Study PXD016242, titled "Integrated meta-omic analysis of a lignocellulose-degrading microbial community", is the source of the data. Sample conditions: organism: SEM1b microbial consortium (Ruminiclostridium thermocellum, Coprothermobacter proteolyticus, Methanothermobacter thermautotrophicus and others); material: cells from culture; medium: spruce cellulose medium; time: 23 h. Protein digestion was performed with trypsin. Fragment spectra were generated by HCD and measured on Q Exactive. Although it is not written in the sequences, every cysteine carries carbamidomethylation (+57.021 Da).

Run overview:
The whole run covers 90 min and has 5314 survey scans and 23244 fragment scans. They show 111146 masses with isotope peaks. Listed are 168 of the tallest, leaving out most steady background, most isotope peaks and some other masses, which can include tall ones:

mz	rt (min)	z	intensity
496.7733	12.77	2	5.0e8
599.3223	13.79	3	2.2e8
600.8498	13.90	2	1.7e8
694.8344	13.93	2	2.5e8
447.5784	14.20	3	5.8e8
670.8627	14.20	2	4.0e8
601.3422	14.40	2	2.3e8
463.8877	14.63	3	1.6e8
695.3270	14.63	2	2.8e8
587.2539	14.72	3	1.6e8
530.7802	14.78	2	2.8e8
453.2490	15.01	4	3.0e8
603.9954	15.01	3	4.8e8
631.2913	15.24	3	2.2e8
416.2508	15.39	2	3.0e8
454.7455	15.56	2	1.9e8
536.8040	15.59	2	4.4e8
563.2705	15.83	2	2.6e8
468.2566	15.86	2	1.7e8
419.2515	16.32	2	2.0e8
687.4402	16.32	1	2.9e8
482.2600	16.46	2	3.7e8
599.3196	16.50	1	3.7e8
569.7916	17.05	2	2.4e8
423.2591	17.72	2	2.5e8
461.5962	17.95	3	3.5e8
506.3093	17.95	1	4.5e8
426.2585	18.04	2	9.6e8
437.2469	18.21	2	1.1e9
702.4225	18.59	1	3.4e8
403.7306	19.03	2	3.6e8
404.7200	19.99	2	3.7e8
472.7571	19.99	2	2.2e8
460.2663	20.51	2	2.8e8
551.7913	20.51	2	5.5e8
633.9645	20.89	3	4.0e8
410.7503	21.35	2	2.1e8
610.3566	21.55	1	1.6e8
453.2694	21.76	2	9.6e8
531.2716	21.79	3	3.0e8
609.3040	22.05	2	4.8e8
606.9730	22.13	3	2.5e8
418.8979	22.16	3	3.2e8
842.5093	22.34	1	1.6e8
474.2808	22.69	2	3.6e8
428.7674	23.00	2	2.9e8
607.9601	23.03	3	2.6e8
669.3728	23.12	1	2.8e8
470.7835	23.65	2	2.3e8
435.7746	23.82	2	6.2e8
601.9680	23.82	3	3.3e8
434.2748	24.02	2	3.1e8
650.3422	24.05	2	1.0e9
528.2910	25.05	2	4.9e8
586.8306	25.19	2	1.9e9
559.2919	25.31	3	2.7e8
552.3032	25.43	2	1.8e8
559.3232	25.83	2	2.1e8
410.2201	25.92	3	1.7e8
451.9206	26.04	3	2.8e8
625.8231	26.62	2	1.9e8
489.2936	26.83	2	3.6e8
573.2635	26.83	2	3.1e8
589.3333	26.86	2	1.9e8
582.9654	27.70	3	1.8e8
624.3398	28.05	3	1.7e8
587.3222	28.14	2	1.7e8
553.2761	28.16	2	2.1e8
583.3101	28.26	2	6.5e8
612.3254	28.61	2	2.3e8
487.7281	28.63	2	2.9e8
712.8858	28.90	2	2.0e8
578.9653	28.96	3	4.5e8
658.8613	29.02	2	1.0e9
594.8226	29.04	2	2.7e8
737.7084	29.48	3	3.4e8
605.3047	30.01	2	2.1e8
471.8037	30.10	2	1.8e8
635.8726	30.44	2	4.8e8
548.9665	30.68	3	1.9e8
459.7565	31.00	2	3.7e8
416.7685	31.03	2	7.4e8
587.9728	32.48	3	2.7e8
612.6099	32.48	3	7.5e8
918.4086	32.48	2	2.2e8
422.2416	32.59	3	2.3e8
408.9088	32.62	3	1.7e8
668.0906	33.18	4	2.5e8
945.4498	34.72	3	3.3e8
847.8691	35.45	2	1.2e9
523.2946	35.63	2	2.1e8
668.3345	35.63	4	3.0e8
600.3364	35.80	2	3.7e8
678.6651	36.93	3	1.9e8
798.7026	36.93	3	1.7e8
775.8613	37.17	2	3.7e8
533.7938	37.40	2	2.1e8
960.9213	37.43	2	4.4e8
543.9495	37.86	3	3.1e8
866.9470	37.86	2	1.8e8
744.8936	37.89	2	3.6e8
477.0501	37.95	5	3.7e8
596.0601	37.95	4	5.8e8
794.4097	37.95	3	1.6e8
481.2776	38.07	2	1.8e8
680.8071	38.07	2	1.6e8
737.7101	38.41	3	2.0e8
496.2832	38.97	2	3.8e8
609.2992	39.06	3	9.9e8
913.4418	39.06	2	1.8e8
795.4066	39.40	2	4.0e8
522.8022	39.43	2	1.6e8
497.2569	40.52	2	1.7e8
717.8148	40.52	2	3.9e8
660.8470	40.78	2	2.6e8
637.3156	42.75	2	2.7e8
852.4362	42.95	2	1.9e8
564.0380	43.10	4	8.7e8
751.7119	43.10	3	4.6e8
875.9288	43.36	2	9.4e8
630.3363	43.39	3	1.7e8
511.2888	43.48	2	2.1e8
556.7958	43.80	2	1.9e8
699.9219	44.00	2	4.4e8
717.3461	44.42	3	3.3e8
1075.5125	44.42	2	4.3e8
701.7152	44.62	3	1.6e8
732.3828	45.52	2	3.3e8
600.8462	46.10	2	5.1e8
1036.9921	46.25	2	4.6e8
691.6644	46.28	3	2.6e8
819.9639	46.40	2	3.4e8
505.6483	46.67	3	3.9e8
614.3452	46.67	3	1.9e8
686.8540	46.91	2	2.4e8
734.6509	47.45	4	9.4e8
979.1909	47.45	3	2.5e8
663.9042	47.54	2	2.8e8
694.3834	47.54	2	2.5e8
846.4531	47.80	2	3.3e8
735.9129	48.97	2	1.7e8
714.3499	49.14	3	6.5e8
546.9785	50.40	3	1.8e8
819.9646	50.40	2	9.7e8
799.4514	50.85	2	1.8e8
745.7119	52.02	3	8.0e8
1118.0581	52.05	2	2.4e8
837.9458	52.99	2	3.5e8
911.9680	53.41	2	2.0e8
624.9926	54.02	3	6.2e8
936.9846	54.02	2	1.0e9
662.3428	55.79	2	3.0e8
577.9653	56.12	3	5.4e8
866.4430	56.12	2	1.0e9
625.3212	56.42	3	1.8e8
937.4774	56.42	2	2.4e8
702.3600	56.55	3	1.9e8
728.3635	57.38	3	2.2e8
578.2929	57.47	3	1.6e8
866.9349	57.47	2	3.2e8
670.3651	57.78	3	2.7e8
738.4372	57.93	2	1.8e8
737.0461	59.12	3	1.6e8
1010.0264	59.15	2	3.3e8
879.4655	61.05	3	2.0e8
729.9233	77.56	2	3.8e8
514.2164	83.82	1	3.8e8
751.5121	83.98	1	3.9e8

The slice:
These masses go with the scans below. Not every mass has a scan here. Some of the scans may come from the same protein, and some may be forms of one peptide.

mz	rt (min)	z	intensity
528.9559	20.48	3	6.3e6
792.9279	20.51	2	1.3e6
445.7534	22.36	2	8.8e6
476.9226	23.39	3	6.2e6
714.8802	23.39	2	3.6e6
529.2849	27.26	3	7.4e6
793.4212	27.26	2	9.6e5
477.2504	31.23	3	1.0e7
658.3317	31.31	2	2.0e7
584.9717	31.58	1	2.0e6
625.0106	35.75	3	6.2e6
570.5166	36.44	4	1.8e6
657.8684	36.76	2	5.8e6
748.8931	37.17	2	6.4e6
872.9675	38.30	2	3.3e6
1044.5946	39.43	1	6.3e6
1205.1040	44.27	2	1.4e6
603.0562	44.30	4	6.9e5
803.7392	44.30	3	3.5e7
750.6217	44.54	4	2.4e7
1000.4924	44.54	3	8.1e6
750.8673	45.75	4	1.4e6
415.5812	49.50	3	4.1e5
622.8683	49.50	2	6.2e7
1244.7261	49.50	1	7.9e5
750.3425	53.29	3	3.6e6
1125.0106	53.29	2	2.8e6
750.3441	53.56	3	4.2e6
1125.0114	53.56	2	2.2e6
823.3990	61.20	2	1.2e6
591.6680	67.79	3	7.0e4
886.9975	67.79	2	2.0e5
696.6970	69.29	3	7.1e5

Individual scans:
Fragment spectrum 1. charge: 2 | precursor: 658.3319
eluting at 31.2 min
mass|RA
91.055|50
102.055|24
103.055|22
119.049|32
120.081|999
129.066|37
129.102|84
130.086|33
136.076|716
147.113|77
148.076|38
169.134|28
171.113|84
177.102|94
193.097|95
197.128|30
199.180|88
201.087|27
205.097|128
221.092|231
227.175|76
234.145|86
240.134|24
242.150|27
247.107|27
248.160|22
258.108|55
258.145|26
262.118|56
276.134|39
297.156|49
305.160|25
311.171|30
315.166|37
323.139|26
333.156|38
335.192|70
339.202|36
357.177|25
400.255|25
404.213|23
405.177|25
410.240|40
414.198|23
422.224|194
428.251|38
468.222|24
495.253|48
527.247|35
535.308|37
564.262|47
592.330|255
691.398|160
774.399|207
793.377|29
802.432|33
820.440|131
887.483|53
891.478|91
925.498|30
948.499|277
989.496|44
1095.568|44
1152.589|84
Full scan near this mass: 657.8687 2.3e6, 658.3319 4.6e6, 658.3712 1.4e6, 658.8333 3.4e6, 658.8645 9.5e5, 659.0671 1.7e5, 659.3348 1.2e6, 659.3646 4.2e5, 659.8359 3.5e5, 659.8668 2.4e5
Marked peaks: 147.113 [y1 +K] | 234.145 [y2 +S] | 335.192 [y3 +T] | 422.224 [y4 +S] | 535.308 [y5 +I] | 592.330 [y6 +G] | 691.398 [y7 +V] | 820.440 [y8 +E] | 891.478 [y9 +A] | 948.499 [y10 +G] | 1095.568 [y11 +F] | 1152.589 [y12 +G] | 221.092 [b2 +YG] | 129.102 [y1-H2O] | 130.086 [y1-NH3] | 404.213 [y4-H2O] | 802.432 [y8-H2O] | 193.097 [a2] | 129.066 [int. GA] | 171.113 [int. GI] | 177.102 [int. GF-CO] | 201.087 [int. AE] | 205.097 [int. GF] | 240.134 [int. GIS-H2O] | 258.108 [int. GAE] | 258.145 [int. GIS] | 262.118 [int. GFG] | 276.134 [int. FGA] | 333.156 [int. GFGA] | 357.177 [int. GAEV] | 405.177 [int. FGAE] | 102.055 [imm(E)] | 120.081 [imm(F)] | 136.076 [imm(Y)]
First choice: YGFGAEVGISTSK
Est. probability: 0.99
Could also be: none in contention
Protein: Gamma-glutamyl phosphate reductase (proA, A3DC22, Acetivibrio thermocellus)

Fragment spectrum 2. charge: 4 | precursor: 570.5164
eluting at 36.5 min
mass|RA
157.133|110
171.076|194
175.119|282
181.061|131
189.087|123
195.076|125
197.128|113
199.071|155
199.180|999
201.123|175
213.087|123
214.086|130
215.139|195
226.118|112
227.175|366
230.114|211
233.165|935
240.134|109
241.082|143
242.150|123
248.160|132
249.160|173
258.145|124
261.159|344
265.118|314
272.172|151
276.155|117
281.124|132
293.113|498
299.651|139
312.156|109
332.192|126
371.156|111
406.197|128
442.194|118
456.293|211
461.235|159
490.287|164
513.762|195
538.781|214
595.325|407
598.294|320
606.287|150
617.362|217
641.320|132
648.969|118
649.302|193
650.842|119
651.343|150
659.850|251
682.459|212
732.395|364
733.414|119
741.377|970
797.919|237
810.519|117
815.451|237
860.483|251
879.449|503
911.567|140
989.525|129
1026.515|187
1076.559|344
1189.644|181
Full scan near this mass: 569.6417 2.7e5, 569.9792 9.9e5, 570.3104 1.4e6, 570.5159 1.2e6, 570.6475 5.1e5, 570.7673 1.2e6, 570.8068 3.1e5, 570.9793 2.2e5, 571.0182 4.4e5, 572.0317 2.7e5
Marked peaks: 332.192 [y3 +ANK] | 461.235 [y4 +E] | 598.294 [y5 +H] | 299.651 [y5(2+)] | 641.320 [y11(2+)] | 199.071 [b2-H2O] | 189.087 [a2]
First choice: ESTQEEFFHTFNALHEANK
Est. probability: 0.90
Could also be: none in contention
Protein: Chromosomal replication initiator protein DnaA (dnaA, A0A1H3AJ25, Tepidimicrobium xylanilyticum)

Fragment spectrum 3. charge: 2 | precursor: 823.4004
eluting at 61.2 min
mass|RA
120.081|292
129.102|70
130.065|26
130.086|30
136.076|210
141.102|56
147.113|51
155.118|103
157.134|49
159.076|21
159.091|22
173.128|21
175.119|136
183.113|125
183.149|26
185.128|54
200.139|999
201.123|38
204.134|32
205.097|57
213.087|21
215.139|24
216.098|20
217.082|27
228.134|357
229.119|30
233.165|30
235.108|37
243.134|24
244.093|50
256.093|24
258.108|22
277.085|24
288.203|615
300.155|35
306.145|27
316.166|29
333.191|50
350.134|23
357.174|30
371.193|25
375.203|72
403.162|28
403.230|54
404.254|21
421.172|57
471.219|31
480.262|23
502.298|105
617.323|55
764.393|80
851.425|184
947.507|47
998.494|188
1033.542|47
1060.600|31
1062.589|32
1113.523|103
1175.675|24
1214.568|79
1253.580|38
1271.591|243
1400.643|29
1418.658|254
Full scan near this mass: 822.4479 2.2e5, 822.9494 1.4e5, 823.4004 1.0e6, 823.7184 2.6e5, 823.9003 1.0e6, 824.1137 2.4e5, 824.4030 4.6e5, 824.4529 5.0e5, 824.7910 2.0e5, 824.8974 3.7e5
Marked peaks: 175.119 [y1 +R] | 288.203 [y2 +I] | 403.230 [y3 +D] | 502.298 [y4 +V] | 617.323 [y5 +D] | 764.393 [y6 +F] | 851.425 [y7 +S] | 998.494 [y8 +F] | 1113.523 [y9 +D] | 1214.568 [y10 +T] | 1271.591 [y11 +G] | 1418.658 [y12 +F] | 228.134 [b2 +NI] | 375.203 [b3 +F] | 1253.580 [y11-H2O] | 1400.643 [y12-H2O] | 200.139 [a2] | 159.076 [int. GT] | 201.123 [int. DI-CO] | 205.097 [int. FG] | 217.082 [int. TD] | 229.119 [int. DI] | 235.108 [int. FS] | 306.145 [int. FGT] | 350.134 [int. DFS] | 421.172 [int. FGTD] | 120.081 [imm(F)]
First choice: NIFGTDFSFDVDIR
Est. probability: 0.99
Could also be: none in contention
Protein: NADH dehydrogenase (Quinone) (Cthe_0341, A3DCA0, Acetivibrio thermocellus)

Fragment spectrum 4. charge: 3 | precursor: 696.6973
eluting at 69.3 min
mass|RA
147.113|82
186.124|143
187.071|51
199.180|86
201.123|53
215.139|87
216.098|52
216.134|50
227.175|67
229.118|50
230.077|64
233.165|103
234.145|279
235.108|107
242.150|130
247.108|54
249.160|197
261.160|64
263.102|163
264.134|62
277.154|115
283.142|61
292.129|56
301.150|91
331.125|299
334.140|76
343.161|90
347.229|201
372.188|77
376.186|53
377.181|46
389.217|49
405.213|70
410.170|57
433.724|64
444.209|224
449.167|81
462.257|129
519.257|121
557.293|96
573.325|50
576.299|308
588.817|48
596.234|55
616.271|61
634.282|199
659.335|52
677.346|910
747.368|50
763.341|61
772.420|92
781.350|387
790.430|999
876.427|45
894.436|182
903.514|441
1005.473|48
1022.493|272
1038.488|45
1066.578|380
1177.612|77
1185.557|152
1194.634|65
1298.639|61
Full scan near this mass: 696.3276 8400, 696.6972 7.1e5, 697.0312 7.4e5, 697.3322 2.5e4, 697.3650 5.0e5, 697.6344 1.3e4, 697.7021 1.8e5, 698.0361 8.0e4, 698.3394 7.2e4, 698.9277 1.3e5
Marked peaks: none
First choice: unidentified

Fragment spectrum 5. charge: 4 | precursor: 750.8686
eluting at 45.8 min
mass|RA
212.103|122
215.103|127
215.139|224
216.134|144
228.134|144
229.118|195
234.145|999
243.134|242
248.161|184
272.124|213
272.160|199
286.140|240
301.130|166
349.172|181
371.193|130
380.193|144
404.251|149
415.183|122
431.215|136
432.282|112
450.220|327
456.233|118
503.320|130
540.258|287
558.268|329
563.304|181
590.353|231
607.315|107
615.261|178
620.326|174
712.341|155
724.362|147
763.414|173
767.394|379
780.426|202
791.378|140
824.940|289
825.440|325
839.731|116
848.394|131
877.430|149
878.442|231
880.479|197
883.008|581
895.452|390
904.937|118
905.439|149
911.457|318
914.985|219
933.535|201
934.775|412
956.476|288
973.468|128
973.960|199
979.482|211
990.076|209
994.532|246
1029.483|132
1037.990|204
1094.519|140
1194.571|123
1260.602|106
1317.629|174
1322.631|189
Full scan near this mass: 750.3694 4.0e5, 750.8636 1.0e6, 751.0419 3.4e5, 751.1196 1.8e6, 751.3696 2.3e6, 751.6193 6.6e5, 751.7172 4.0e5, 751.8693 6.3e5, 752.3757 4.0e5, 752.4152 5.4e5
Marked peaks: 234.145 [y2 +SK] | 349.172 [y3 +N[+0.9840]] | 450.220 [y4 +T] | 563.304 [y5 +I] | 763.414 [y7 +SI] | 878.442 [y8 +D] | 1260.602 [y12] | 1317.629 [y13 +G] | 791.378 [y15(2+) +TY] | 848.394 [y16(2+) +N] | 904.937 [y17(2+) +I] | 973.468 [y18(2+) +H] | 1037.990 [y19(2+) +E] | 1194.571 [y22(2+) +EAI] | 839.731 [y23(3+) +E] | 877.430 [y24(3+) +L] | 934.775 [y26(3+) +GD] | 371.193 [b4] | 216.134 [y2-H2O] | 431.215 [y8-NH3(2+)] | 1029.483 [y19-NH3(2+)] | 905.439 [b17-H2O(2+)] | 272.124 [int. VGD] | 286.140 [int. GDL] | 380.193 [int. IEH] | 415.183 [int. GDLE]
First choice: VVGDLEEAIEHINTYGSGHTDSIITN[+0.9840]SK
Est. probability: 0.99
Could also be: none in contention
Protein: Gamma-glutamyl phosphate reductase (proA, A3DC22, Acetivibrio thermocellus)

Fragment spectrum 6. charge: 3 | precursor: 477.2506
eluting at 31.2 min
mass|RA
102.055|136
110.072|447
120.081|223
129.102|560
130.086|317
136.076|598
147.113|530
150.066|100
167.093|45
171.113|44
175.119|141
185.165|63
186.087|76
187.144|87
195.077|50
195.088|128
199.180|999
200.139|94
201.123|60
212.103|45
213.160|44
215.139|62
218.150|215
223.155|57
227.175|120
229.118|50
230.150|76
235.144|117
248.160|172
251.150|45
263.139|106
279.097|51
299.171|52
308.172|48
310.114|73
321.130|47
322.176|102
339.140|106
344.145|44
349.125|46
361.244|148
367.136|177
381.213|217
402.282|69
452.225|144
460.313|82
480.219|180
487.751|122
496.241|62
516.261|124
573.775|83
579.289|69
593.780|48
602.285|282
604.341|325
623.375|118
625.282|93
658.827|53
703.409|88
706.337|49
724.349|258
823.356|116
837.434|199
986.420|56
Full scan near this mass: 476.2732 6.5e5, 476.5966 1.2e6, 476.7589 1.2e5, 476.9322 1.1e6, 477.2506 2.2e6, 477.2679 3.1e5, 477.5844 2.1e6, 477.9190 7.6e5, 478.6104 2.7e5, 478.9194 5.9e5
Marked peaks: 147.113 [y1 +K] | 218.150 [y2 +A] | 381.213 [y3 +Y] | 496.241 [y4 +D] | 625.282 [y5 +E] | 724.349 [y6 +V] | 837.434 [y7 +I] | 487.751 [y8(2+) +H] | 516.261 [y9(2+) +G] | 573.775 [y10(2+) +N[+0.9840]] | 602.285 [y11(2+) +G] | 658.827 [y12(2+) +I] | 227.175 [b2 +LI] | 129.102 [y1-H2O] | 130.086 [y1-NH3] | 200.139 [y2-H2O] | 201.123 [y2-NH3] | 706.337 [y6-H2O] | 199.180 [a2] | 167.093 [int. GH-CO] | 171.113 [int. IG] | 185.165 [int. IV-CO] | 195.088 [int. GH] | 213.160 [int. IV] | 223.155 [int. HI-CO] | 229.118 [int. VE] | 251.150 [int. HI] | 279.097 [int. DY] | 308.172 [int. GHI] | 310.114 [int. N[+0.9840]GH] | 344.145 [int. VED] | 367.136 [int. GN[+0.9840]GH] | 102.055 [imm(E)] | 110.072 [imm(H)] | 136.076 [imm(Y)]
First choice: LIGN[+0.9840]GHIVEDYAK
Est. probability: 0.99
Could also be: none in contention
Protein: Gamma-glutamyl phosphate reductase (proA, A3DC22, Acetivibrio thermocellus)

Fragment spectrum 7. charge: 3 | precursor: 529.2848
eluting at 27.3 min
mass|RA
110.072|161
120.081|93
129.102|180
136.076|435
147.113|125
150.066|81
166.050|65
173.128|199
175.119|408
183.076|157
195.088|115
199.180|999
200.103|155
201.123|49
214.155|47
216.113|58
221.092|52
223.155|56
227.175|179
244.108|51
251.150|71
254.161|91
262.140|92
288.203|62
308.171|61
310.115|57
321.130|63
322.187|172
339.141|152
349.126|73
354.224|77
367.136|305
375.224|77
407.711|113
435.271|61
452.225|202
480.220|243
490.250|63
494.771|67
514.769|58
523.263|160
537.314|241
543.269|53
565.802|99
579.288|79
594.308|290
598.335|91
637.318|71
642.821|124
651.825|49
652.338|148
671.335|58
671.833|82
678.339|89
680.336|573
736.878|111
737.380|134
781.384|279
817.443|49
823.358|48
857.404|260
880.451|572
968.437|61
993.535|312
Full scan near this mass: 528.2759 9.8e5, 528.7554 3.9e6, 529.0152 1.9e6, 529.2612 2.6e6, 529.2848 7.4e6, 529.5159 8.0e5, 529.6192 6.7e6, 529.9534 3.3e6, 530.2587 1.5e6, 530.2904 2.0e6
Relative to scan 6, this peptide measures about 156.10 Da heavier. Shared peaks include scan 6's b2. Moved by the same mass: that scan's y3 to 537.314 (y4 here), y4 to 652.338 (y5 here), y5 to 781.384 (y6 here), y6 to 880.451 (y7 here), y7 to 993.535 (y8 here).
Marked peaks: 175.119 [y1 +R] | 537.314 [y4 +YAK] | 652.338 [y5 +D] | 781.384 [y6 +E] | 880.451 [y7 +V] | 993.535 [y8 +I] | 565.802 [y9(2+) +H] | 594.308 [y10(2+) +G] | 651.825 [y11(2+) +N[+0.9840]] | 680.336 [y12(2+) +G] | 736.878 [y13(2+) +I] | 227.175 [b2 +LI] | 642.821 [y11-H2O(2+)] | 671.335 [y12-H2O(2+)] | 199.180 [a2] | 195.088 [int. GH] | 223.155 [int. HI-CO] | 251.150 [int. HI] | 308.171 [int. GHI] | 310.115 [int. N[+0.9840]GH] | 367.136 [int. GN[+0.9840]GH] | 110.072 [imm(H)] | 136.076 [imm(Y)] | 671.833 [y12-H2O(2+) isotope] | 737.380 [y13(2+) isotope]
First choice: LIGN[+0.9840]GHIVEDYAKR
Est. probability: 0.99
Could also be: none in contention
Protein: Gamma-glutamyl phosphate reductase (proA, A3DC22, Acetivibrio thermocellus)

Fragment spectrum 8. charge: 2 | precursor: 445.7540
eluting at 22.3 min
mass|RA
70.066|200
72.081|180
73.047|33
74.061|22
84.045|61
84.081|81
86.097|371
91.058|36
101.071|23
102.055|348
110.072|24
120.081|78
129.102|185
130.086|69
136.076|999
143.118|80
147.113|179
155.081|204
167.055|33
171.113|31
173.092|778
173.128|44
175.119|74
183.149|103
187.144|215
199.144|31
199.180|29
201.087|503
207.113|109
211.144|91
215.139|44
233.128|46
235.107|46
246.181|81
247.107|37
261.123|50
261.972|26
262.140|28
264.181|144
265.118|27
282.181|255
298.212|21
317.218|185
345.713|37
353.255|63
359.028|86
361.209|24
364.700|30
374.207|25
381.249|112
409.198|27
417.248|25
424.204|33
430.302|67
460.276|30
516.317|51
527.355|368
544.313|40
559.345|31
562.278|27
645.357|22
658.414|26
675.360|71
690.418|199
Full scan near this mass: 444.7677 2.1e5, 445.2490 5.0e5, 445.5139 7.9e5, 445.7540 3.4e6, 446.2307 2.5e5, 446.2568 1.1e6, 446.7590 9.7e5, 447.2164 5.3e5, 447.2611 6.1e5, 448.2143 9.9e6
Marked peaks: 147.113 [y1 +K] | 246.181 [y2 +V] | 317.218 [y3 +A] | 430.302 [y4 +I] | 527.355 [y5 +P] | 264.181 [y5(2+)] | 690.418 [y6 +Y] | 345.713 [y6(2+)] | 201.087 [b2 +AE] | 129.102 [y1-H2O] | 130.086 [y1-NH3] | 173.092 [a2] | 143.118 [int. AV-CO] | 171.113 [int. AV] | 183.149 [int. PI-CO] | 211.144 [int. PI] | 233.128 [int. YP-CO] | 261.123 [int. YP] | 282.181 [int. PIA] | 374.207 [int. YPI] | 381.249 [int. PIAV] | 70.066 [imm(P)] | 72.081 [imm(V)] | 84.045 [imm(E-H2O)] | 84.081 [imm(K-NH3)] | 86.097 [imm(L/I)] | 102.055 [imm(E)] | 136.076 [imm(Y)]
First choice: AEYPIAVK
Est. probability: 0.90
Could also be: AEYPLAVK, 0.10
I/L variants: identical fragment masses.
Protein: NADH dehydrogenase (Quinone) (Cthe_0341, A3DCA0, Acetivibrio thermocellus)

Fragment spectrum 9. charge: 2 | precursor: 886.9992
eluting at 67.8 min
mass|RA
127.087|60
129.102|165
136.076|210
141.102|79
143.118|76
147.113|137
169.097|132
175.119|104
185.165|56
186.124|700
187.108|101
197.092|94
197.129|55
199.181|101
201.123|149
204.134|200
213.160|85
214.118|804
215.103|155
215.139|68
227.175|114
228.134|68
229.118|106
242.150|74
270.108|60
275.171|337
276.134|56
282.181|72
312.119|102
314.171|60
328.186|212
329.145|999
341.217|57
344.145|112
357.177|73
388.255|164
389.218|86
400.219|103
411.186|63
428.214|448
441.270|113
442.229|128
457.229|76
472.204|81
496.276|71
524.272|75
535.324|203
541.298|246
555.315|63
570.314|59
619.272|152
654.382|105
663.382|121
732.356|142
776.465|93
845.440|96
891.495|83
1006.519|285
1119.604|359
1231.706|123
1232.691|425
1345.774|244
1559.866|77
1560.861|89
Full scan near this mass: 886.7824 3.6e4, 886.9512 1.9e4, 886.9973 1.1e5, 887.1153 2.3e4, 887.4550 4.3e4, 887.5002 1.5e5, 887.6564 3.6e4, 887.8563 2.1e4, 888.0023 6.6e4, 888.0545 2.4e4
Marked peaks: 147.113 [y1 +K] | 204.134 [y2 +G] | 275.171 [y3 +A] | 388.255 [y4 +I] | 535.324 [y5 +F] | 663.382 [y6 +Q] | 776.465 [y7 +I] | 891.495 [y8 +D] | 1006.519 [y9 +D] | 1119.604 [y10 +I] | 1232.691 [y11 +L] | 1345.774 [y12 +L] | 1559.866 [y14 +DV] | 214.118 [b2 +NV] | 329.145 [b3 +D] | 428.214 [b4 +V] | 541.298 [b5 +L] | 654.382 [b6 +L] | 129.102 [y1-H2O] | 187.108 [y2-NH3] | 197.092 [b2-NH3] | 312.119 [b3-NH3] | 411.186 [b4-NH3] | 524.272 [b5-NH3] | 186.124 [a2] | 400.219 [a4] | 185.165 [int. VL-CO] | 199.181 [int. LL-CO] | 201.123 [int. ID-CO] | 213.160 [int. VL] | 215.103 [int. VD] | 227.175 [int. LL] | 229.118 [int. ID] | 242.150 [int. IQ] | 276.134 [int. QF] | 314.171 [int. VDV] | 328.186 [int. DVL] | 344.145 [int. IDD] | 357.177 [int. DIQ] | 389.218 [int. IQF] | 441.270 [int. DVLL] | 457.229 [int. LIDD] | 472.204 [int. DDIQ] | 1560.861 [y14 isotope]
First choice: NVDVLLIDDIQFIAGK
Est. probability: 0.99
Could also be: none in contention
Protein: Chromosomal replication initiator protein DnaA (dnaA, A0A1H3AJ25, Tepidimicrobium xylanilyticum)

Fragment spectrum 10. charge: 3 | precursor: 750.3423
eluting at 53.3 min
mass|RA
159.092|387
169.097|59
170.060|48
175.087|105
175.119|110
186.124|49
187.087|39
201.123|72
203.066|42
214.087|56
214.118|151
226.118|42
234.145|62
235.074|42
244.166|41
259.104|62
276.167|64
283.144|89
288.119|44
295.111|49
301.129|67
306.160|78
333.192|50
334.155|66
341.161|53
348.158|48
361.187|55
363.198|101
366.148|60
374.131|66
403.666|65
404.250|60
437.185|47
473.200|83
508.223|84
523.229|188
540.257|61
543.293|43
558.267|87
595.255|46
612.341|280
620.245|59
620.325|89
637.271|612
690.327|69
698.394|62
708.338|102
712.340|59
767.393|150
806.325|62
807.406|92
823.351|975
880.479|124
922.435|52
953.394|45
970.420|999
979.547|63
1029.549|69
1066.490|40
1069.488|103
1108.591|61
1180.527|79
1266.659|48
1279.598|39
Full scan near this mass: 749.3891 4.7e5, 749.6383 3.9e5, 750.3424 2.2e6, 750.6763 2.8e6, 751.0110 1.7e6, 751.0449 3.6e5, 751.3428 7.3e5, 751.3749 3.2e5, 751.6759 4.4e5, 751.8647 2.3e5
Marked peaks: 175.119 [y1 +R] | 276.167 [y2 +T] | 363.198 [y3 +S] | 523.229 [y4 +C] | 637.271 [y5 +N] | 823.351 [y6 +W] | 970.420 [y7 +F] | 1069.488 [y8 +V] | 214.118 [b3 +AAA] | 361.187 [b4 +F] | 508.223 [b5 +M[+15.9949]] | 595.255 [b6 +S] | 708.338 [b7 +L] | 807.406 [b8 +V] | 922.435 [b9 +D] | 1066.490 [b11 +SG] | 1180.527 [b12 +N] | 1279.598 [b13 +V] | 620.245 [y5-NH3] | 806.325 [y6-NH3] | 403.666 [y6-NH3(2+)] | 953.394 [y7-NH3] | 690.327 [b7-H2O] | 186.124 [a3] | 333.192 [a4] | 201.123 [int. SL] | 203.066 [int. DS] | 235.074 [int. M[+15.9949]S] | 259.104 [int. SGN] | 295.111 [int. FM[+15.9949]] | 301.129 [int. WN] | 306.160 [int. FW-CO] | 334.155 [int. FW] | 348.158 [int. M[+15.9949]SL] | 366.148 [int. AFM[+15.9949]] | 374.131 [int. DSGN] | 437.185 [int. AAFM[+15.9949]] | 159.092 [imm(W)]
First choice: AAAFM[+15.9949]SLVDSGNVFWNCSTR
Est. probability: 0.99
Could also be: none in contention
Protein: Gamma-glutamyl phosphate reductase (proA, A3DC22, Acetivibrio thermocellus)

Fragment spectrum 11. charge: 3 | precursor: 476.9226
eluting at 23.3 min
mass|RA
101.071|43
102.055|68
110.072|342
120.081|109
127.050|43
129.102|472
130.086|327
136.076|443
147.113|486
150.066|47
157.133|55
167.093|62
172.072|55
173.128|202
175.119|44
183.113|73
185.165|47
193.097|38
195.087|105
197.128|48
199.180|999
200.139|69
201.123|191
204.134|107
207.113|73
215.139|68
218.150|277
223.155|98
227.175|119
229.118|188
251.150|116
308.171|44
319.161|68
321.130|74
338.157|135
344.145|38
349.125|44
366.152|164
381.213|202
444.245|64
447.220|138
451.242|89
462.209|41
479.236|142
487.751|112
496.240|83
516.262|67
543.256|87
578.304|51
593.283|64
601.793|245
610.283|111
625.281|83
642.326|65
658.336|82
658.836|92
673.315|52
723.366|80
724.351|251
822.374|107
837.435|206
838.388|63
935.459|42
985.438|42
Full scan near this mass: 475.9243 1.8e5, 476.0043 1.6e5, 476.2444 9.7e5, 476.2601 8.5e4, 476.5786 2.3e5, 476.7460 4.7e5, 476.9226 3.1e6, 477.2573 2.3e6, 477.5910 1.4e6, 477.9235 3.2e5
Relative to scan 6, this peptide measures about 0.98 Da lighter. Recurring here: scan 6's y2, y3, y4, y5, y6, y7, y8(2+) and y9(2+). Moved by the same mass, divided by the ion's charge: that scan's y11(2+) to 601.793, y12(2+) to 658.336.
Marked peaks: 147.113 [y1 +K] | 218.150 [y2 +A] | 381.213 [y3 +Y] | 496.240 [y4 +D] | 625.281 [y5 +E] | 724.351 [y6 +V] | 837.435 [y7 +I] | 487.751 [y8(2+) +H] | 516.262 [y9(2+) +G] | 601.793 [y11(2+) +GN] | 658.336 [y12(2+) +I] | 227.175 [b2 +LI] | 129.102 [y1-H2O] | 130.086 [y1-NH3] | 200.139 [y2-H2O] | 201.123 [y2-NH3] | 479.236 [y8-NH3(2+)] | 593.283 [y11-NH3(2+)] | 199.180 [a2] | 167.093 [int. GH-CO] | 172.072 [int. GN] | 195.087 [int. GH] | 223.155 [int. HI-CO] | 229.118 [int. VE] | 251.150 [int. HI] | 308.171 [int. GHI] | 344.145 [int. VED] | 366.152 [int. GNGH] | 102.055 [imm(E)] | 110.072 [imm(H)] | 136.076 [imm(Y)] | 658.836 [y12(2+) isotope]
First choice: LIGNGHIVEDYAK
Est. probability: 0.99
Could also be: none in contention
Protein: Gamma-glutamyl phosphate reductase (proA, A3DC22, Acetivibrio thermocellus)

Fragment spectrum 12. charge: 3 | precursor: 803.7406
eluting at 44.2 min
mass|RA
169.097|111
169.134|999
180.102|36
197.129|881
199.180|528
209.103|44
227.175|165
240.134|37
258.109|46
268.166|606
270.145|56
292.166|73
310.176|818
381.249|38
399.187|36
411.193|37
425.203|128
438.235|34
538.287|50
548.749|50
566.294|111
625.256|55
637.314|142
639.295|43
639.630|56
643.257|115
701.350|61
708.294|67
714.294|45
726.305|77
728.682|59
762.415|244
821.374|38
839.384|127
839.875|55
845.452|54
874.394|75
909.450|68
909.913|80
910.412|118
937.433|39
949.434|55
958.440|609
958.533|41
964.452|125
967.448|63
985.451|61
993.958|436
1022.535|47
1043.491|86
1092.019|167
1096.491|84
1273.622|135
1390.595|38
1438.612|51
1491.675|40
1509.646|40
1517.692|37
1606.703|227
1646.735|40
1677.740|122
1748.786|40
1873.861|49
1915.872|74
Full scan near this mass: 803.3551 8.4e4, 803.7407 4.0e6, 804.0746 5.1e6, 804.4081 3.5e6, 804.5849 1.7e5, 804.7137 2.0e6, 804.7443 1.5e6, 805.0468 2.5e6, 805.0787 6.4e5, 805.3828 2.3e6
Marked peaks: 310.176 [y2 +YK] | 425.203 [y3 +D] | 538.287 [y4 +L] | 701.350 [y5 +Y] | 1273.622 [y9] | 637.314 [y9(2+)] | 1517.692 [y11 +ED] | 1646.735 [y12 +E] | 874.394 [y13(2+) +T] | 909.913 [y14(2+) +A] | 1915.872 [y15 +P] | 958.440 [y15(2+)] | 993.958 [y16(2+) +A] | 1043.491 [y17(2+) +V] | 1092.019 [y18(2+) +P] | 227.175 [b2 +II] | 292.166 [y2-H2O] | 949.434 [y15-H2O(2+)] | 985.451 [y16-NH3(2+)] | 199.180 [a2] | 169.097 [int. AP] | 169.134 [int. PV-CO] | 197.129 [int. PV] | 240.134 [int. APA] | 268.166 [int. PVA] | 270.145 [int. PAT] | 381.249 [int. IPVA] | 399.187 [int. PATE] | 643.257 [int. PATEED] | 910.412 [y14(2+) isotope]
First choice: IIPVAPATEEDWRTEYLDYK
Est. probability: 0.99
Could also be: none in contention
Protein: Gamma-glutamyl phosphate reductase (proA, A3DC22, Acetivibrio thermocellus)

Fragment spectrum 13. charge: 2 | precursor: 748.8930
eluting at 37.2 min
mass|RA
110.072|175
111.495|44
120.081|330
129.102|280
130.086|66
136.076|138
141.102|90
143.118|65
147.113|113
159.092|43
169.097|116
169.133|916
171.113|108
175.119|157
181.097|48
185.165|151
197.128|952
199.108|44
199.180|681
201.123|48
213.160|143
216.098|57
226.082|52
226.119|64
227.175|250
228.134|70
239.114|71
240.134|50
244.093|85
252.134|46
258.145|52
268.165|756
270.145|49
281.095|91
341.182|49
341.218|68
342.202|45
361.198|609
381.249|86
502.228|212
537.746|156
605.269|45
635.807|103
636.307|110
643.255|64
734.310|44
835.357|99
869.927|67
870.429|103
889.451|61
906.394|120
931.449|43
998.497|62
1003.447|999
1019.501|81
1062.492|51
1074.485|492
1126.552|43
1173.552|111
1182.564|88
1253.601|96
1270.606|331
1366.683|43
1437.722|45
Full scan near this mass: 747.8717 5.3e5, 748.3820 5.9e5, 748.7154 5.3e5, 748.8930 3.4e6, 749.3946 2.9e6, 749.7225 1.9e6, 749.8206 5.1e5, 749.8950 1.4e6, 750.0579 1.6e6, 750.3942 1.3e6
Relative to scan 12, the neutral mass is about 912.43 Da lighter. The peaks in common include that scan's b2. Moved by the same mass, divided by the ion's charge: scan 12's y9 to 361.198 (y2 here), y11 to 605.269 (y4 here), y12 to 734.310 (y5 here), y15 to 1003.447 (y8 here), y15(2+) to 502.228 (y8(2+) here).
Marked peaks: 175.119 [y1 +R] | 361.198 [y2 +W] | 605.269 [y4 +ED] | 734.310 [y5 +E] | 835.357 [y6 +T] | 906.394 [y7 +A] | 1003.447 [y8 +P] | 502.228 [y8(2+)] | 1074.485 [y9 +A] | 537.746 [y9(2+)] | 1173.552 [y10 +V] | 1270.606 [y11 +P] | 635.807 [y11(2+)] | 227.175 [b2 +II] | 199.180 [a2] | 141.102 [int. AP-CO] | 143.118 [int. VA-CO] | 169.097 [int. AP] | 169.133 [int. PV-CO] | 171.113 [int. VA] | 197.128 [int. PV] | 240.134 [int. APA] | 252.134 [int. PAT-H2O] | 268.165 [int. PVA] | 270.145 [int. PAT] | 341.182 [int. APAT] | 381.249 [int. IPVA] | 643.255 [int. PATEED] | 159.092 [imm(W)] | 636.307 [y11(2+) isotope]
First choice: IIPVAPATEEDWR
Est. probability: 0.99
Could also be: none in contention
Protein: Gamma-glutamyl phosphate reductase (proA, A3DC22, Acetivibrio thermocellus)

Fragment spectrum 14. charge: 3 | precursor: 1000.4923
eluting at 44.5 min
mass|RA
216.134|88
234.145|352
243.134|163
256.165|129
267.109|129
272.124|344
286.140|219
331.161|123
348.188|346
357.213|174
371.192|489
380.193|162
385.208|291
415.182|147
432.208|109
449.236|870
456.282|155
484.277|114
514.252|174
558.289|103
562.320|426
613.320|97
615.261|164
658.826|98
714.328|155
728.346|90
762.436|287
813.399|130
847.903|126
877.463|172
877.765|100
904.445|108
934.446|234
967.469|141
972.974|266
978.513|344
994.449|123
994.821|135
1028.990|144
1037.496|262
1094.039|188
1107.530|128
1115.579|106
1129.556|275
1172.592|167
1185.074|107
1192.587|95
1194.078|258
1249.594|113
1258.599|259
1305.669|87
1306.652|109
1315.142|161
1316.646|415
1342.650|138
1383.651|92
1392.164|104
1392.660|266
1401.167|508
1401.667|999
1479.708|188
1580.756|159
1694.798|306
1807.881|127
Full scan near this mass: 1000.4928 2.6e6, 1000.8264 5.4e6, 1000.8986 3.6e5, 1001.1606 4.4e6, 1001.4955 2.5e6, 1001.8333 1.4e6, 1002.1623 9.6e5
Against scan 5, this peptide measures about 0.99 Da lighter. Shared peaks include that scan's b4 and y2. Moved by the same mass: scan 5's y3 to 348.188, y4 to 449.236, y5 to 562.320, y7 to 762.436, y8 to 877.463.
Marked peaks: 234.145 [y2 +SK] | 348.188 [y3 +N] | 449.236 [y4 +T] | 562.320 [y5 +I] | 762.436 [y7 +SI] | 877.463 [y8 +D] | 978.513 [y9 +T] | 1115.579 [y10 +H] | 558.289 [y10(2+)] | 1172.592 [y11 +G] | 1316.646 [y13 +GS] | 658.826 [y13(2+)] | 1479.708 [y14 +Y] | 1580.756 [y15 +T] | 1694.798 [y16 +N] | 847.903 [y16(2+)] | 1807.881 [y17 +I] | 904.445 [y17(2+)] | 972.974 [y18(2+) +H] | 1037.496 [y19(2+) +E] | 1094.039 [y20(2+) +I] | 1129.556 [y21(2+) +A] | 1194.078 [y22(2+) +E] | 1258.599 [y23(2+) +E] | 1315.142 [y24(2+) +L] | 1401.167 [y26(2+) +GD] | 967.469 [y27(3+) +V] | 256.165 [b3 +VVG] | 371.192 [b4 +D] | 484.277 [b5 +L] | 613.320 [b6 +E] | 813.399 [b8 +EA] | 1192.587 [b11 +IEH] | 1305.669 [b12 +I] | 216.134 [y2-H2O] | 331.161 [y3-NH3] | 432.208 [y4-NH3] | 1028.990 [y19-NH3(2+)] | 1185.074 [y22-H2O(2+)] | 1249.594 [y23-H2O(2+)] | 1392.164 [y26-H2O(2+)] | 1392.660 [y26-NH3(2+)] | 934.446 [b18-NH3(2+)] | 456.282 [a5] | 994.821 [precursor-NH3(3+)] | 243.134 [int. LE] | 267.109 [int. EH] | 272.124 [int. VGD] | 286.140 [int. GDL] | 380.193 [int. IEH] | 385.208 [int. VGDL] | 415.182 [int. GDLE] | 1401.667 [y26(2+) isotope]
First choice: VVGDLEEAIEHINTYGSGHTDSIITNSK
Est. probability: 0.99
Could also be: none in contention
Protein: Gamma-glutamyl phosphate reductase (proA, A3DC22, Acetivibrio thermocellus)

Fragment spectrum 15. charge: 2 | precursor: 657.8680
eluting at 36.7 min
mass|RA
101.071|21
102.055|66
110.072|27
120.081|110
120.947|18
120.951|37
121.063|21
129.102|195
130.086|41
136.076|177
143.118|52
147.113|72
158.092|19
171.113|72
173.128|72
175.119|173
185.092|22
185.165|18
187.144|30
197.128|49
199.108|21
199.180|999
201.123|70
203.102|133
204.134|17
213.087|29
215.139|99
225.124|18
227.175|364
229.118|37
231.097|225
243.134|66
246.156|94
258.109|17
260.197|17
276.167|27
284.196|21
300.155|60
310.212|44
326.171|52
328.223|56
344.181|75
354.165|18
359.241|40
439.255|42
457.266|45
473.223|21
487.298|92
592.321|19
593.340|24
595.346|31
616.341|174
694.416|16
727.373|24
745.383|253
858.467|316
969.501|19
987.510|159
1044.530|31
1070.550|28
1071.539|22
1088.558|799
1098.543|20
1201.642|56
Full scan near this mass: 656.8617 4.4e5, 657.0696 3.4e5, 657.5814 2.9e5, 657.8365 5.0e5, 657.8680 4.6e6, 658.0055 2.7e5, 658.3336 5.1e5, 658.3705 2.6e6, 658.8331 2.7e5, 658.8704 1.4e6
Marked peaks: 175.119 [y1 +R] | 246.156 [y2 +A] | 359.241 [y3 +I] | 487.298 [y4 +Q] | 616.341 [y5 +E] | 745.383 [y6 +E] | 858.467 [y7 +L] | 987.510 [y8 +E] | 1088.558 [y9 +T] | 1201.642 [y10 +I] | 227.175 [b2 +II] | 328.223 [b3 +T] | 457.266 [b4 +E] | 158.092 [y1-NH3] | 727.373 [y6-H2O] | 969.501 [y8-H2O] | 1070.550 [y9-H2O] | 1071.539 [y9-NH3] | 592.321 [y10-H2O(2+)] | 310.212 [b3-H2O] | 439.255 [b4-H2O] | 199.180 [a2] | 187.144 [int. IT-CO] | 197.128 [int. IT-H2O] | 203.102 [int. TE-CO] | 213.087 [int. TE-H2O] | 215.139 [int. IT] | 225.124 [int. EL-H2O] | 231.097 [int. TE] | 243.134 [int. EL] | 258.109 [int. EQ] | 326.171 [int. ITE-H2O] | 344.181 [int. ITE] | 473.223 [int. TELE] | 101.071 [imm(Q)] | 102.055 [imm(E)]
First choice: IITELEEQIAR
Est. probability: 0.99
Could also be: none in contention
Protein: NADH dehydrogenase (Quinone) (Cthe_0341, A3DCA0, Acetivibrio thermocellus)

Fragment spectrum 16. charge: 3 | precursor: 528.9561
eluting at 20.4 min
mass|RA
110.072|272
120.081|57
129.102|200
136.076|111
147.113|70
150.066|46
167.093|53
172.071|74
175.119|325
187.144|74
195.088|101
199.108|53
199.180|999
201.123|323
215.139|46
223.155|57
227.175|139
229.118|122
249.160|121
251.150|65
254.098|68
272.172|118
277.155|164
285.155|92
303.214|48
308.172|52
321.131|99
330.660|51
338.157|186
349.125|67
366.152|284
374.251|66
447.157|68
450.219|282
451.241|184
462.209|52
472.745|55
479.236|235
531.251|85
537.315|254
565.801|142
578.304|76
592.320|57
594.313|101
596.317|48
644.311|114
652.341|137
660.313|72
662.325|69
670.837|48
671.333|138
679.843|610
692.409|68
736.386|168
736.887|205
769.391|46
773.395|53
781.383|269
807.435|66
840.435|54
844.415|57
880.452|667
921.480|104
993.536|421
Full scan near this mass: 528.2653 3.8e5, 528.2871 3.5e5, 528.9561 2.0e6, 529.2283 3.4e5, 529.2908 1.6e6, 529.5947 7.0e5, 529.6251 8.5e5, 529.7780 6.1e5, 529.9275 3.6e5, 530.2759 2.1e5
Against scan 7, the neutral mass is about 0.99 Da lighter. Shared peaks include that scan's y1, y4, y5, y6, y7, y8, y9(2+) and y10(2+). Moved by the same mass, divided by the ion's charge: that scan's y12(2+) to 679.843, y13(2+) to 736.386.
Marked peaks: 175.119 [y1 +R] | 303.214 [y2 +K] | 374.251 [y3 +A] | 537.315 [y4 +Y] | 652.341 [y5 +D] | 781.383 [y6 +E] | 880.452 [y7 +V] | 993.536 [y8 +I] | 565.801 [y9(2+) +H] | 594.313 [y10(2+) +G] | 679.843 [y12(2+) +GN] | 736.386 [y13(2+) +I] | 227.175 [b2 +LI] | 592.320 [b6] | 670.837 [y12-H2O(2+)] | 671.333 [y12-NH3(2+)] | 199.180 [a2] | 167.093 [int. GH-CO] | 172.071 [int. GN] | 195.088 [int. GH] | 201.123 [int. VE-CO] | 223.155 [int. HI-CO] | 229.118 [int. VE] | 251.150 [int. HI] | 285.155 [int. IGN] | 308.172 [int. GHI] | 366.152 [int. GNGH] | 110.072 [imm(H)] | 136.076 [imm(Y)] | 736.887 [y13(2+) isotope]
First choice: LIGNGHIVEDYAKR
Est. probability: 0.99
Could also be: none in contention
Protein: Gamma-glutamyl phosphate reductase (proA, A3DC22, Acetivibrio thermocellus)

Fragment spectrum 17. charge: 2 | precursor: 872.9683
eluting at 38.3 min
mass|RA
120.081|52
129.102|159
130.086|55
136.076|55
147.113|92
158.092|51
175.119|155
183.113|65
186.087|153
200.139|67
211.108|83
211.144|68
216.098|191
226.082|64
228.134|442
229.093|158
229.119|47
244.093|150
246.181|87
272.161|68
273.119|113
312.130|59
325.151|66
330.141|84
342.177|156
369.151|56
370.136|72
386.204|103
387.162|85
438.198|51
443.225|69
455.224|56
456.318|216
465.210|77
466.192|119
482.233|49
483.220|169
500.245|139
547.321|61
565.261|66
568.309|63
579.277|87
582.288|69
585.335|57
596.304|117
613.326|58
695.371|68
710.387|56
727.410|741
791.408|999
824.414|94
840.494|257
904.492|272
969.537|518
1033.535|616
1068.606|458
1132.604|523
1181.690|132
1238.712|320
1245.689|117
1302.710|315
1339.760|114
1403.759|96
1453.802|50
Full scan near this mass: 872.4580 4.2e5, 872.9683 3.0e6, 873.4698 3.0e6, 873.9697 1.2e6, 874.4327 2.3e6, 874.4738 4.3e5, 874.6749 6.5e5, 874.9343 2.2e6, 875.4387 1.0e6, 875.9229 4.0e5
Marked peaks: 175.119 [y1 +R] | 547.321 [y5] | 791.408 [y7 +PM[+15.9949]] | 904.492 [y8 +I] | 1033.535 [y9 +E] | 1132.604 [y10 +V] | 1245.689 [y11 +L] | 1302.710 [y12 +G] | 1403.759 [y13 +T] | 228.134 [b2 +IN] | 342.177 [b3 +N] | 443.225 [b4 +T] | 500.245 [b5 +G] | 613.326 [b6 +L] | 158.092 [y1-NH3] | 727.410 [y7-CH4SO] | 840.494 [y8-CH4SO] | 969.537 [y9-CH4SO] | 1068.606 [y10-CH4SO] | 1181.690 [y11-CH4SO] | 1238.712 [y12-CH4SO] | 1339.760 [y13-CH4SO] | 1453.802 [y14-CH4SO] | 211.108 [b2-NH3] | 325.151 [b3-NH3] | 482.233 [b5-H2O] | 483.220 [b5-NH3] | 596.304 [b6-NH3] | 695.371 [b7-NH3] | 824.414 [b8-NH3] | 200.139 [a2] | 585.335 [a6] | 211.144 [int. IP] | 216.098 [int. NT] | 229.093 [int. NN] | 229.119 [int. VE] | 272.161 [int. TGL] | 273.119 [int. NTG] | 312.130 [int. NNT-H2O] | 330.141 [int. NNT] | 386.204 [int. NTGL] | 387.162 [int. NNTG]
First choice: INNTGLVEIPM[+15.9949]GTTLR
Est. probability: 0.80
Could also be: INNTGLVEIPM[+15.9949]GTTIR, 0.20
I/L variants: identical fragment masses.
Protein: NADH dehydrogenase (Quinone) (Cthe_0341, A3DCA0, Acetivibrio thermocellus)

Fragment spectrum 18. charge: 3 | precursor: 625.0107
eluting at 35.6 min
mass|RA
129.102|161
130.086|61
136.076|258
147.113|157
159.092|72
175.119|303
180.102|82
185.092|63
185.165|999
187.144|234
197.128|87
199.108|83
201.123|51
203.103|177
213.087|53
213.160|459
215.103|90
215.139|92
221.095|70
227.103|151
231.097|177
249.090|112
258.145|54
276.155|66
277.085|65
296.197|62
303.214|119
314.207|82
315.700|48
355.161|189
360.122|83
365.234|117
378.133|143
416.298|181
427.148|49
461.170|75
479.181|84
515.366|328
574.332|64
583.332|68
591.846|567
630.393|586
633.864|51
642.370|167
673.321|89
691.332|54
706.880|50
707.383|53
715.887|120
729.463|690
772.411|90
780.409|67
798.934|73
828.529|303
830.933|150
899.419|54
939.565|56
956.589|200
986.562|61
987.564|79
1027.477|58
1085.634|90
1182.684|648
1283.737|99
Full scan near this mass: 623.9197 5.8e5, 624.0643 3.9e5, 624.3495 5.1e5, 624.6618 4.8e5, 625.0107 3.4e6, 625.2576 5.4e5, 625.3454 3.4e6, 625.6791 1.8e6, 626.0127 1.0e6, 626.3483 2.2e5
Marked peaks: 175.119 [y1 +R] | 303.214 [y2 +K] | 416.298 [y3 +I] | 515.366 [y4 +V] | 630.393 [y5 +D] | 315.700 [y5(2+)] | 729.463 [y6 +V] | 365.234 [y6(2+)] | 828.529 [y7 +V] | 956.589 [y8 +Q] | 1085.634 [y9 +E] | 1182.684 [y10 +P] | 591.846 [y10(2+)] | 1283.737 [y11 +T] | 642.370 [y11(2+)] | 715.887 [y12(2+) +M[+15.9949]] | 780.409 [y13(2+) +E] | 830.933 [y14(2+) +T] | 213.160 [b2 +VL] | 314.207 [b3 +T] | 691.332 [b6 +EM[+15.9949]T] | 939.565 [y8-NH3] | 583.332 [y10-NH3(2+)] | 706.880 [y12-H2O(2+)] | 798.934 [y14-CH4SO(2+)] | 296.197 [b3-H2O] | 673.321 [b6-H2O] | 899.419 [b8-H2O] | 1027.477 [b9-H2O] | 185.165 [a2] | 187.144 [int. LT-CO] | 197.128 [int. LT-H2O] | 199.108 [int. TP] | 203.103 [int. TE-CO] | 213.087 [int. TE-H2O] | 215.103 [int. VD] | 215.139 [int. LT] | 221.095 [int. M[+15.9949]T-CO] | 227.103 [int. PE] | 231.097 [int. TE] | 249.090 [int. M[+15.9949]T] | 277.085 [int. EM[+15.9949]] | 355.161 [int. PEQ] | 360.122 [int. TEM[+15.9949]-H2O] | 378.133 [int. TEM[+15.9949]] | 479.181 [int. TEM[+15.9949]T] | 707.383 [y12-H2O(2+) isotope]
First choice: VLTEM[+15.9949]TPEQVVDVIKR
Est. probability: 0.99
Could also be: none in contention
Protein: NADH dehydrogenase (Quinone) (Cthe_0341, A3DCA0, Acetivibrio thermocellus)

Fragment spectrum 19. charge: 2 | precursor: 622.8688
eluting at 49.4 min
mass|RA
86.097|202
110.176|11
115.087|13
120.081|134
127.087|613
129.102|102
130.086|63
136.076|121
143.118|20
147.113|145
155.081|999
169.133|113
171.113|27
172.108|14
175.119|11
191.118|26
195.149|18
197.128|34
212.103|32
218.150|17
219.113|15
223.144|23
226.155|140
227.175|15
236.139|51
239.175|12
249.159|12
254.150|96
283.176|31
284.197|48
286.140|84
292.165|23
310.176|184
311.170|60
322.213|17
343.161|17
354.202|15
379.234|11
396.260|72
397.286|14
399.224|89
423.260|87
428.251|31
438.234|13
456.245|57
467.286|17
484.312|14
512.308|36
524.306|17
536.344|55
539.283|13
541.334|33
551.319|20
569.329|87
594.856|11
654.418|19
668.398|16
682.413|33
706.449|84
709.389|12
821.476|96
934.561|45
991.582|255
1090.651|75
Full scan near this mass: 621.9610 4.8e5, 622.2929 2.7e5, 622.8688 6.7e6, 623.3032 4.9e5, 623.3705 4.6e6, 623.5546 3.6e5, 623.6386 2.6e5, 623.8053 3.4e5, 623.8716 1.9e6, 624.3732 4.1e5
Marked peaks: 147.113 [y1 +K] | 310.176 [y2 +Y] | 423.260 [y3 +I] | 536.344 [y4 +L] | 706.449 [y6 +GL] | 821.476 [y7 +D] | 934.561 [y8 +L] | 991.582 [y9 +G] | 1090.651 [y10 +V] | 155.081 [b2 +GP] | 254.150 [b3 +V] | 311.170 [b4 +G] | 539.283 [b6 +LD] | 709.389 [b8 +GL] | 129.102 [y1-H2O] | 130.086 [y1-NH3] | 292.165 [y2-H2O] | 236.139 [b3-H2O] | 127.087 [a2] | 226.155 [a3] | 283.176 [a4] | 143.118 [int. GL-CO] | 169.133 [int. PV-CO] | 171.113 [int. GL] | 197.128 [int. PV] | 227.175 [int. LL] | 284.197 [int. GLL] | 286.140 [int. GLD] | 343.161 [int. GLDG] | 399.224 [int. LDGL] | 86.097 [imm(L/I)] | 136.076 [imm(Y)]
First choice: GPVGLDGLLIYK
Est. probability: 0.99
Could also be: none in contention
Protein: Gamma-glutamyl phosphate reductase (proA, A3DC22, Acetivibrio thermocellus)

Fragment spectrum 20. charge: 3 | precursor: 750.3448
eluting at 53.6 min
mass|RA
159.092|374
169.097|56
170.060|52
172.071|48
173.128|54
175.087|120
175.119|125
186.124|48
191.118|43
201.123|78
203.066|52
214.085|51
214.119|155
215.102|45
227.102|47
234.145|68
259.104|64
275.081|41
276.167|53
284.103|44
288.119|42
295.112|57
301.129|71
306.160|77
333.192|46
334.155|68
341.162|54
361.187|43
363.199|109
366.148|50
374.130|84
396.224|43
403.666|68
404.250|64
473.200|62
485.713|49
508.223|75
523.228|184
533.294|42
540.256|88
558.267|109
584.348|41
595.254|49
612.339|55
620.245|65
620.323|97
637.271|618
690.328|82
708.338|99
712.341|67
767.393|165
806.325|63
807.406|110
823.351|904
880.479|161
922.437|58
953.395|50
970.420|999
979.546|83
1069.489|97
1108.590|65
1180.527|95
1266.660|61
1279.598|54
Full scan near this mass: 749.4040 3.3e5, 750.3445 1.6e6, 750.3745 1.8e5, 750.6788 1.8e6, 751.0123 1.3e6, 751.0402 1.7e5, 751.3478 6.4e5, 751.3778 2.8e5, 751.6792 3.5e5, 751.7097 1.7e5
The same precursor as scan 10 and at about the same time. The peaks in common include that scan's y1, y2, y3, y4, y5, y6, y7 and y8.
Marked peaks: 175.119 [y1 +R] | 276.167 [y2 +T] | 363.199 [y3 +S] | 523.228 [y4 +C] | 637.271 [y5 +N] | 823.351 [y6 +W] | 970.420 [y7 +F] | 485.713 [y7(2+)] | 1069.489 [y8 +V] | 214.119 [b3 +AAA] | 361.187 [b4 +F] | 508.223 [b5 +M[+15.9949]] | 595.254 [b6 +S] | 708.338 [b7 +L] | 807.406 [b8 +V] | 922.437 [b9 +D] | 1180.527 [b12 +SGN] | 1279.598 [b13 +V] | 620.245 [y5-NH3] | 806.325 [y6-NH3] | 403.666 [y6-NH3(2+)] | 953.395 [y7-NH3] | 690.328 [b7-H2O] | 186.124 [a3] | 333.192 [a4] | 172.071 [int. GN] | 173.128 [int. SL-CO] | 201.123 [int. SL] | 203.066 [int. DS] | 215.102 [int. VD] | 259.104 [int. SGN] | 275.081 [int. NC] | 295.112 [int. FM[+15.9949]] | 301.129 [int. WN] | 306.160 [int. FW-CO] | 334.155 [int. FW] | 366.148 [int. AFM[+15.9949]] | 374.130 [int. DSGN] | 159.092 [imm(W)]
First choice: AAAFM[+15.9949]SLVDSGNVFWNCSTR
Est. probability: 0.99
Could also be: none in contention
Protein: Gamma-glutamyl phosphate reductase (proA, A3DC22, Acetivibrio thermocellus)

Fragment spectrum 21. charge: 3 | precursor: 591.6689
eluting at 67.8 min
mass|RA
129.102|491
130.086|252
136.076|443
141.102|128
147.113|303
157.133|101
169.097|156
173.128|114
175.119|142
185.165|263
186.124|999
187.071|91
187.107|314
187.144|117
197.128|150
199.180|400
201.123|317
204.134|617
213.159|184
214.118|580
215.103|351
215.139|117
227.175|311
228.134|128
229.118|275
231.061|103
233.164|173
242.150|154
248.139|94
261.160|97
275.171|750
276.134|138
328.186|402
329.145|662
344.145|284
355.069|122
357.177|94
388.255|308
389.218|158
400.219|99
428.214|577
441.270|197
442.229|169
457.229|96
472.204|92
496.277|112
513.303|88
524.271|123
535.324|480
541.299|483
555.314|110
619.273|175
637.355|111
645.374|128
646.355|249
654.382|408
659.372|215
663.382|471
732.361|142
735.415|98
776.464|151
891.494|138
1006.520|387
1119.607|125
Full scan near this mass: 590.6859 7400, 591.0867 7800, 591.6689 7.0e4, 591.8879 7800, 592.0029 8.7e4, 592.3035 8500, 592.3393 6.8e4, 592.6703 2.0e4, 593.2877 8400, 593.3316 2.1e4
The same neutral mass as scan 9, in a different charge state and at about the same time. Shared peaks include that scan's y3, y4, y5, y6, y7, y8, y9 and y10.
Marked peaks: 147.113 [y1 +K] | 204.134 [y2 +G] | 275.171 [y3 +A] | 388.255 [y4 +I] | 535.324 [y5 +F] | 663.382 [y6 +Q] | 776.464 [y7 +I] | 891.494 [y8 +D] | 1006.520 [y9 +D] | 1119.607 [y10 +I] | 214.118 [b2 +NV] | 329.145 [b3 +D] | 428.214 [b4 +V] | 541.299 [b5 +L] | 654.382 [b6 +L] | 129.102 [y1-H2O] | 130.086 [y1-NH3] | 187.107 [y2-NH3] | 646.355 [y6-NH3] | 524.271 [b5-NH3] | 637.355 [b6-NH3] | 186.124 [a2] | 400.219 [a4] | 513.303 [a5] | 185.165 [int. VL-CO] | 199.180 [int. LL-CO] | 201.123 [int. ID-CO] | 213.159 [int. VL] | 215.103 [int. VD] | 227.175 [int. LL] | 229.118 [int. ID] | 231.061 [int. DD] | 233.164 [int. FI-CO] | 242.150 [int. IQ] | 248.139 [int. QF-CO] | 261.160 [int. FI] | 276.134 [int. QF] | 328.186 [int. DVL] | 344.145 [int. IDD] | 357.177 [int. DIQ] | 389.218 [int. IQF] | 441.270 [int. DVLL] | 457.229 [int. LIDD] | 472.204 [int. DDIQ]
First choice: NVDVLLIDDIQFIAGK
Est. probability: 0.99
Could also be: none in contention
Protein: Chromosomal replication initiator protein DnaA (dnaA, A0A1H3AJ25, Tepidimicrobium xylanilyticum)

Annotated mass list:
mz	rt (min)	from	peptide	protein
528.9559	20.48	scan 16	LIGNGHIVEDYAKR	proA
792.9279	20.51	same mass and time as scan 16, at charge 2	LIGNGHIVEDYAKR	proA
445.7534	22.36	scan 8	AEYPIAVK	NADH dehydrogenase (Quinone) (A3DCA0)
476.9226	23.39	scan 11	LIGNGHIVEDYAK	proA
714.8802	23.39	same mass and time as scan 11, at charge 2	LIGNGHIVEDYAK	proA
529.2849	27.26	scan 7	LIGN[+0.9840]GHIVEDYAKR	proA
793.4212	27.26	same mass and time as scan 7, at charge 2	LIGN[+0.9840]GHIVEDYAKR	proA
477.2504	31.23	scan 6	LIGN[+0.9840]GHIVEDYAK	proA
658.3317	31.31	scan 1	YGFGAEVGISTSK	proA
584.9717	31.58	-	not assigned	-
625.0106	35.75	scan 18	VLTEM[+15.9949]TPEQVVDVIKR	NADH dehydrogenase (Quinone) (A3DCA0)
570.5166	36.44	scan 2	ESTQEEFFHTFNALHEANK	dnaA
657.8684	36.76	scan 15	IITELEEQIAR	NADH dehydrogenase (Quinone) (A3DCA0)
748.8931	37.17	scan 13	IIPVAPATEEDWR	proA
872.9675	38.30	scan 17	INNTGLVEIPM[+15.9949]GTTLR (I or L uncertain)	NADH dehydrogenase (Quinone) (A3DCA0)
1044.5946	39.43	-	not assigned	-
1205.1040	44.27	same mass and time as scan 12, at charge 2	IIPVAPATEEDWRTEYLDYK	proA
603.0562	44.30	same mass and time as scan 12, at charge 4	IIPVAPATEEDWRTEYLDYK	proA
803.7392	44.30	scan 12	IIPVAPATEEDWRTEYLDYK	proA
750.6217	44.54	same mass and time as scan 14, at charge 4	VVGDLEEAIEHINTYGSGHTDSIITNSK	proA
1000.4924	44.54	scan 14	VVGDLEEAIEHINTYGSGHTDSIITNSK	proA
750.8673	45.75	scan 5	VVGDLEEAIEHINTYGSGHTDSIITN[+0.9840]SK	proA
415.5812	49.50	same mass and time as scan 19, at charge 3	GPVGLDGLLIYK	proA
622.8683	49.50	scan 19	GPVGLDGLLIYK	proA
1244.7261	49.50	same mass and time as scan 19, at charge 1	GPVGLDGLLIYK	proA
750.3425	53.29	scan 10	AAAFM[+15.9949]SLVDSGNVFWNCSTR	proA
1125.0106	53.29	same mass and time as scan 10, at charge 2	AAAFM[+15.9949]SLVDSGNVFWNCSTR	proA
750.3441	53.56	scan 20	AAAFM[+15.9949]SLVDSGNVFWNCSTR	proA
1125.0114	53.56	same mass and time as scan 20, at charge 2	AAAFM[+15.9949]SLVDSGNVFWNCSTR	proA
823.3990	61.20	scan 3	NIFGTDFSFDVDIR	NADH dehydrogenase (Quinone) (A3DCA0)
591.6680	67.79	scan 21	NVDVLLIDDIQFIAGK	dnaA
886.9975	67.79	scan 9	NVDVLLIDDIQFIAGK	dnaA
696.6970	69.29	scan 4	not assigned	-

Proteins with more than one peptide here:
- Scans 1, 5, 6, 7, 10, 11, 12, 13, 14, 16, 19 and 20: 8 peptides of Gamma-glutamyl phosphate reductase (proA, A3DC22, Acetivibrio thermocellus). These scans cover residues 292-311, 316-343, 346-365, 372-384, 389-400 and 403-416 of its 431 residues.
- Scans 2, 9 and 21: 2 peptides of Chromosomal replication initiator protein DnaA (dnaA, A0A1H3AJ25, Tepidimicrobium xylanilyticum). These scans cover residues 203-237 of its 444 residues.
- Scans 3, 8, 15, 17 and 18: 5 peptides of NADH dehydrogenase (Quinone) (Cthe_0341, A3DCA0, Acetivibrio thermocellus). These scans cover residues 24-34, 145-160, 237-244, 262-275 and 359-374 of its 597 residues.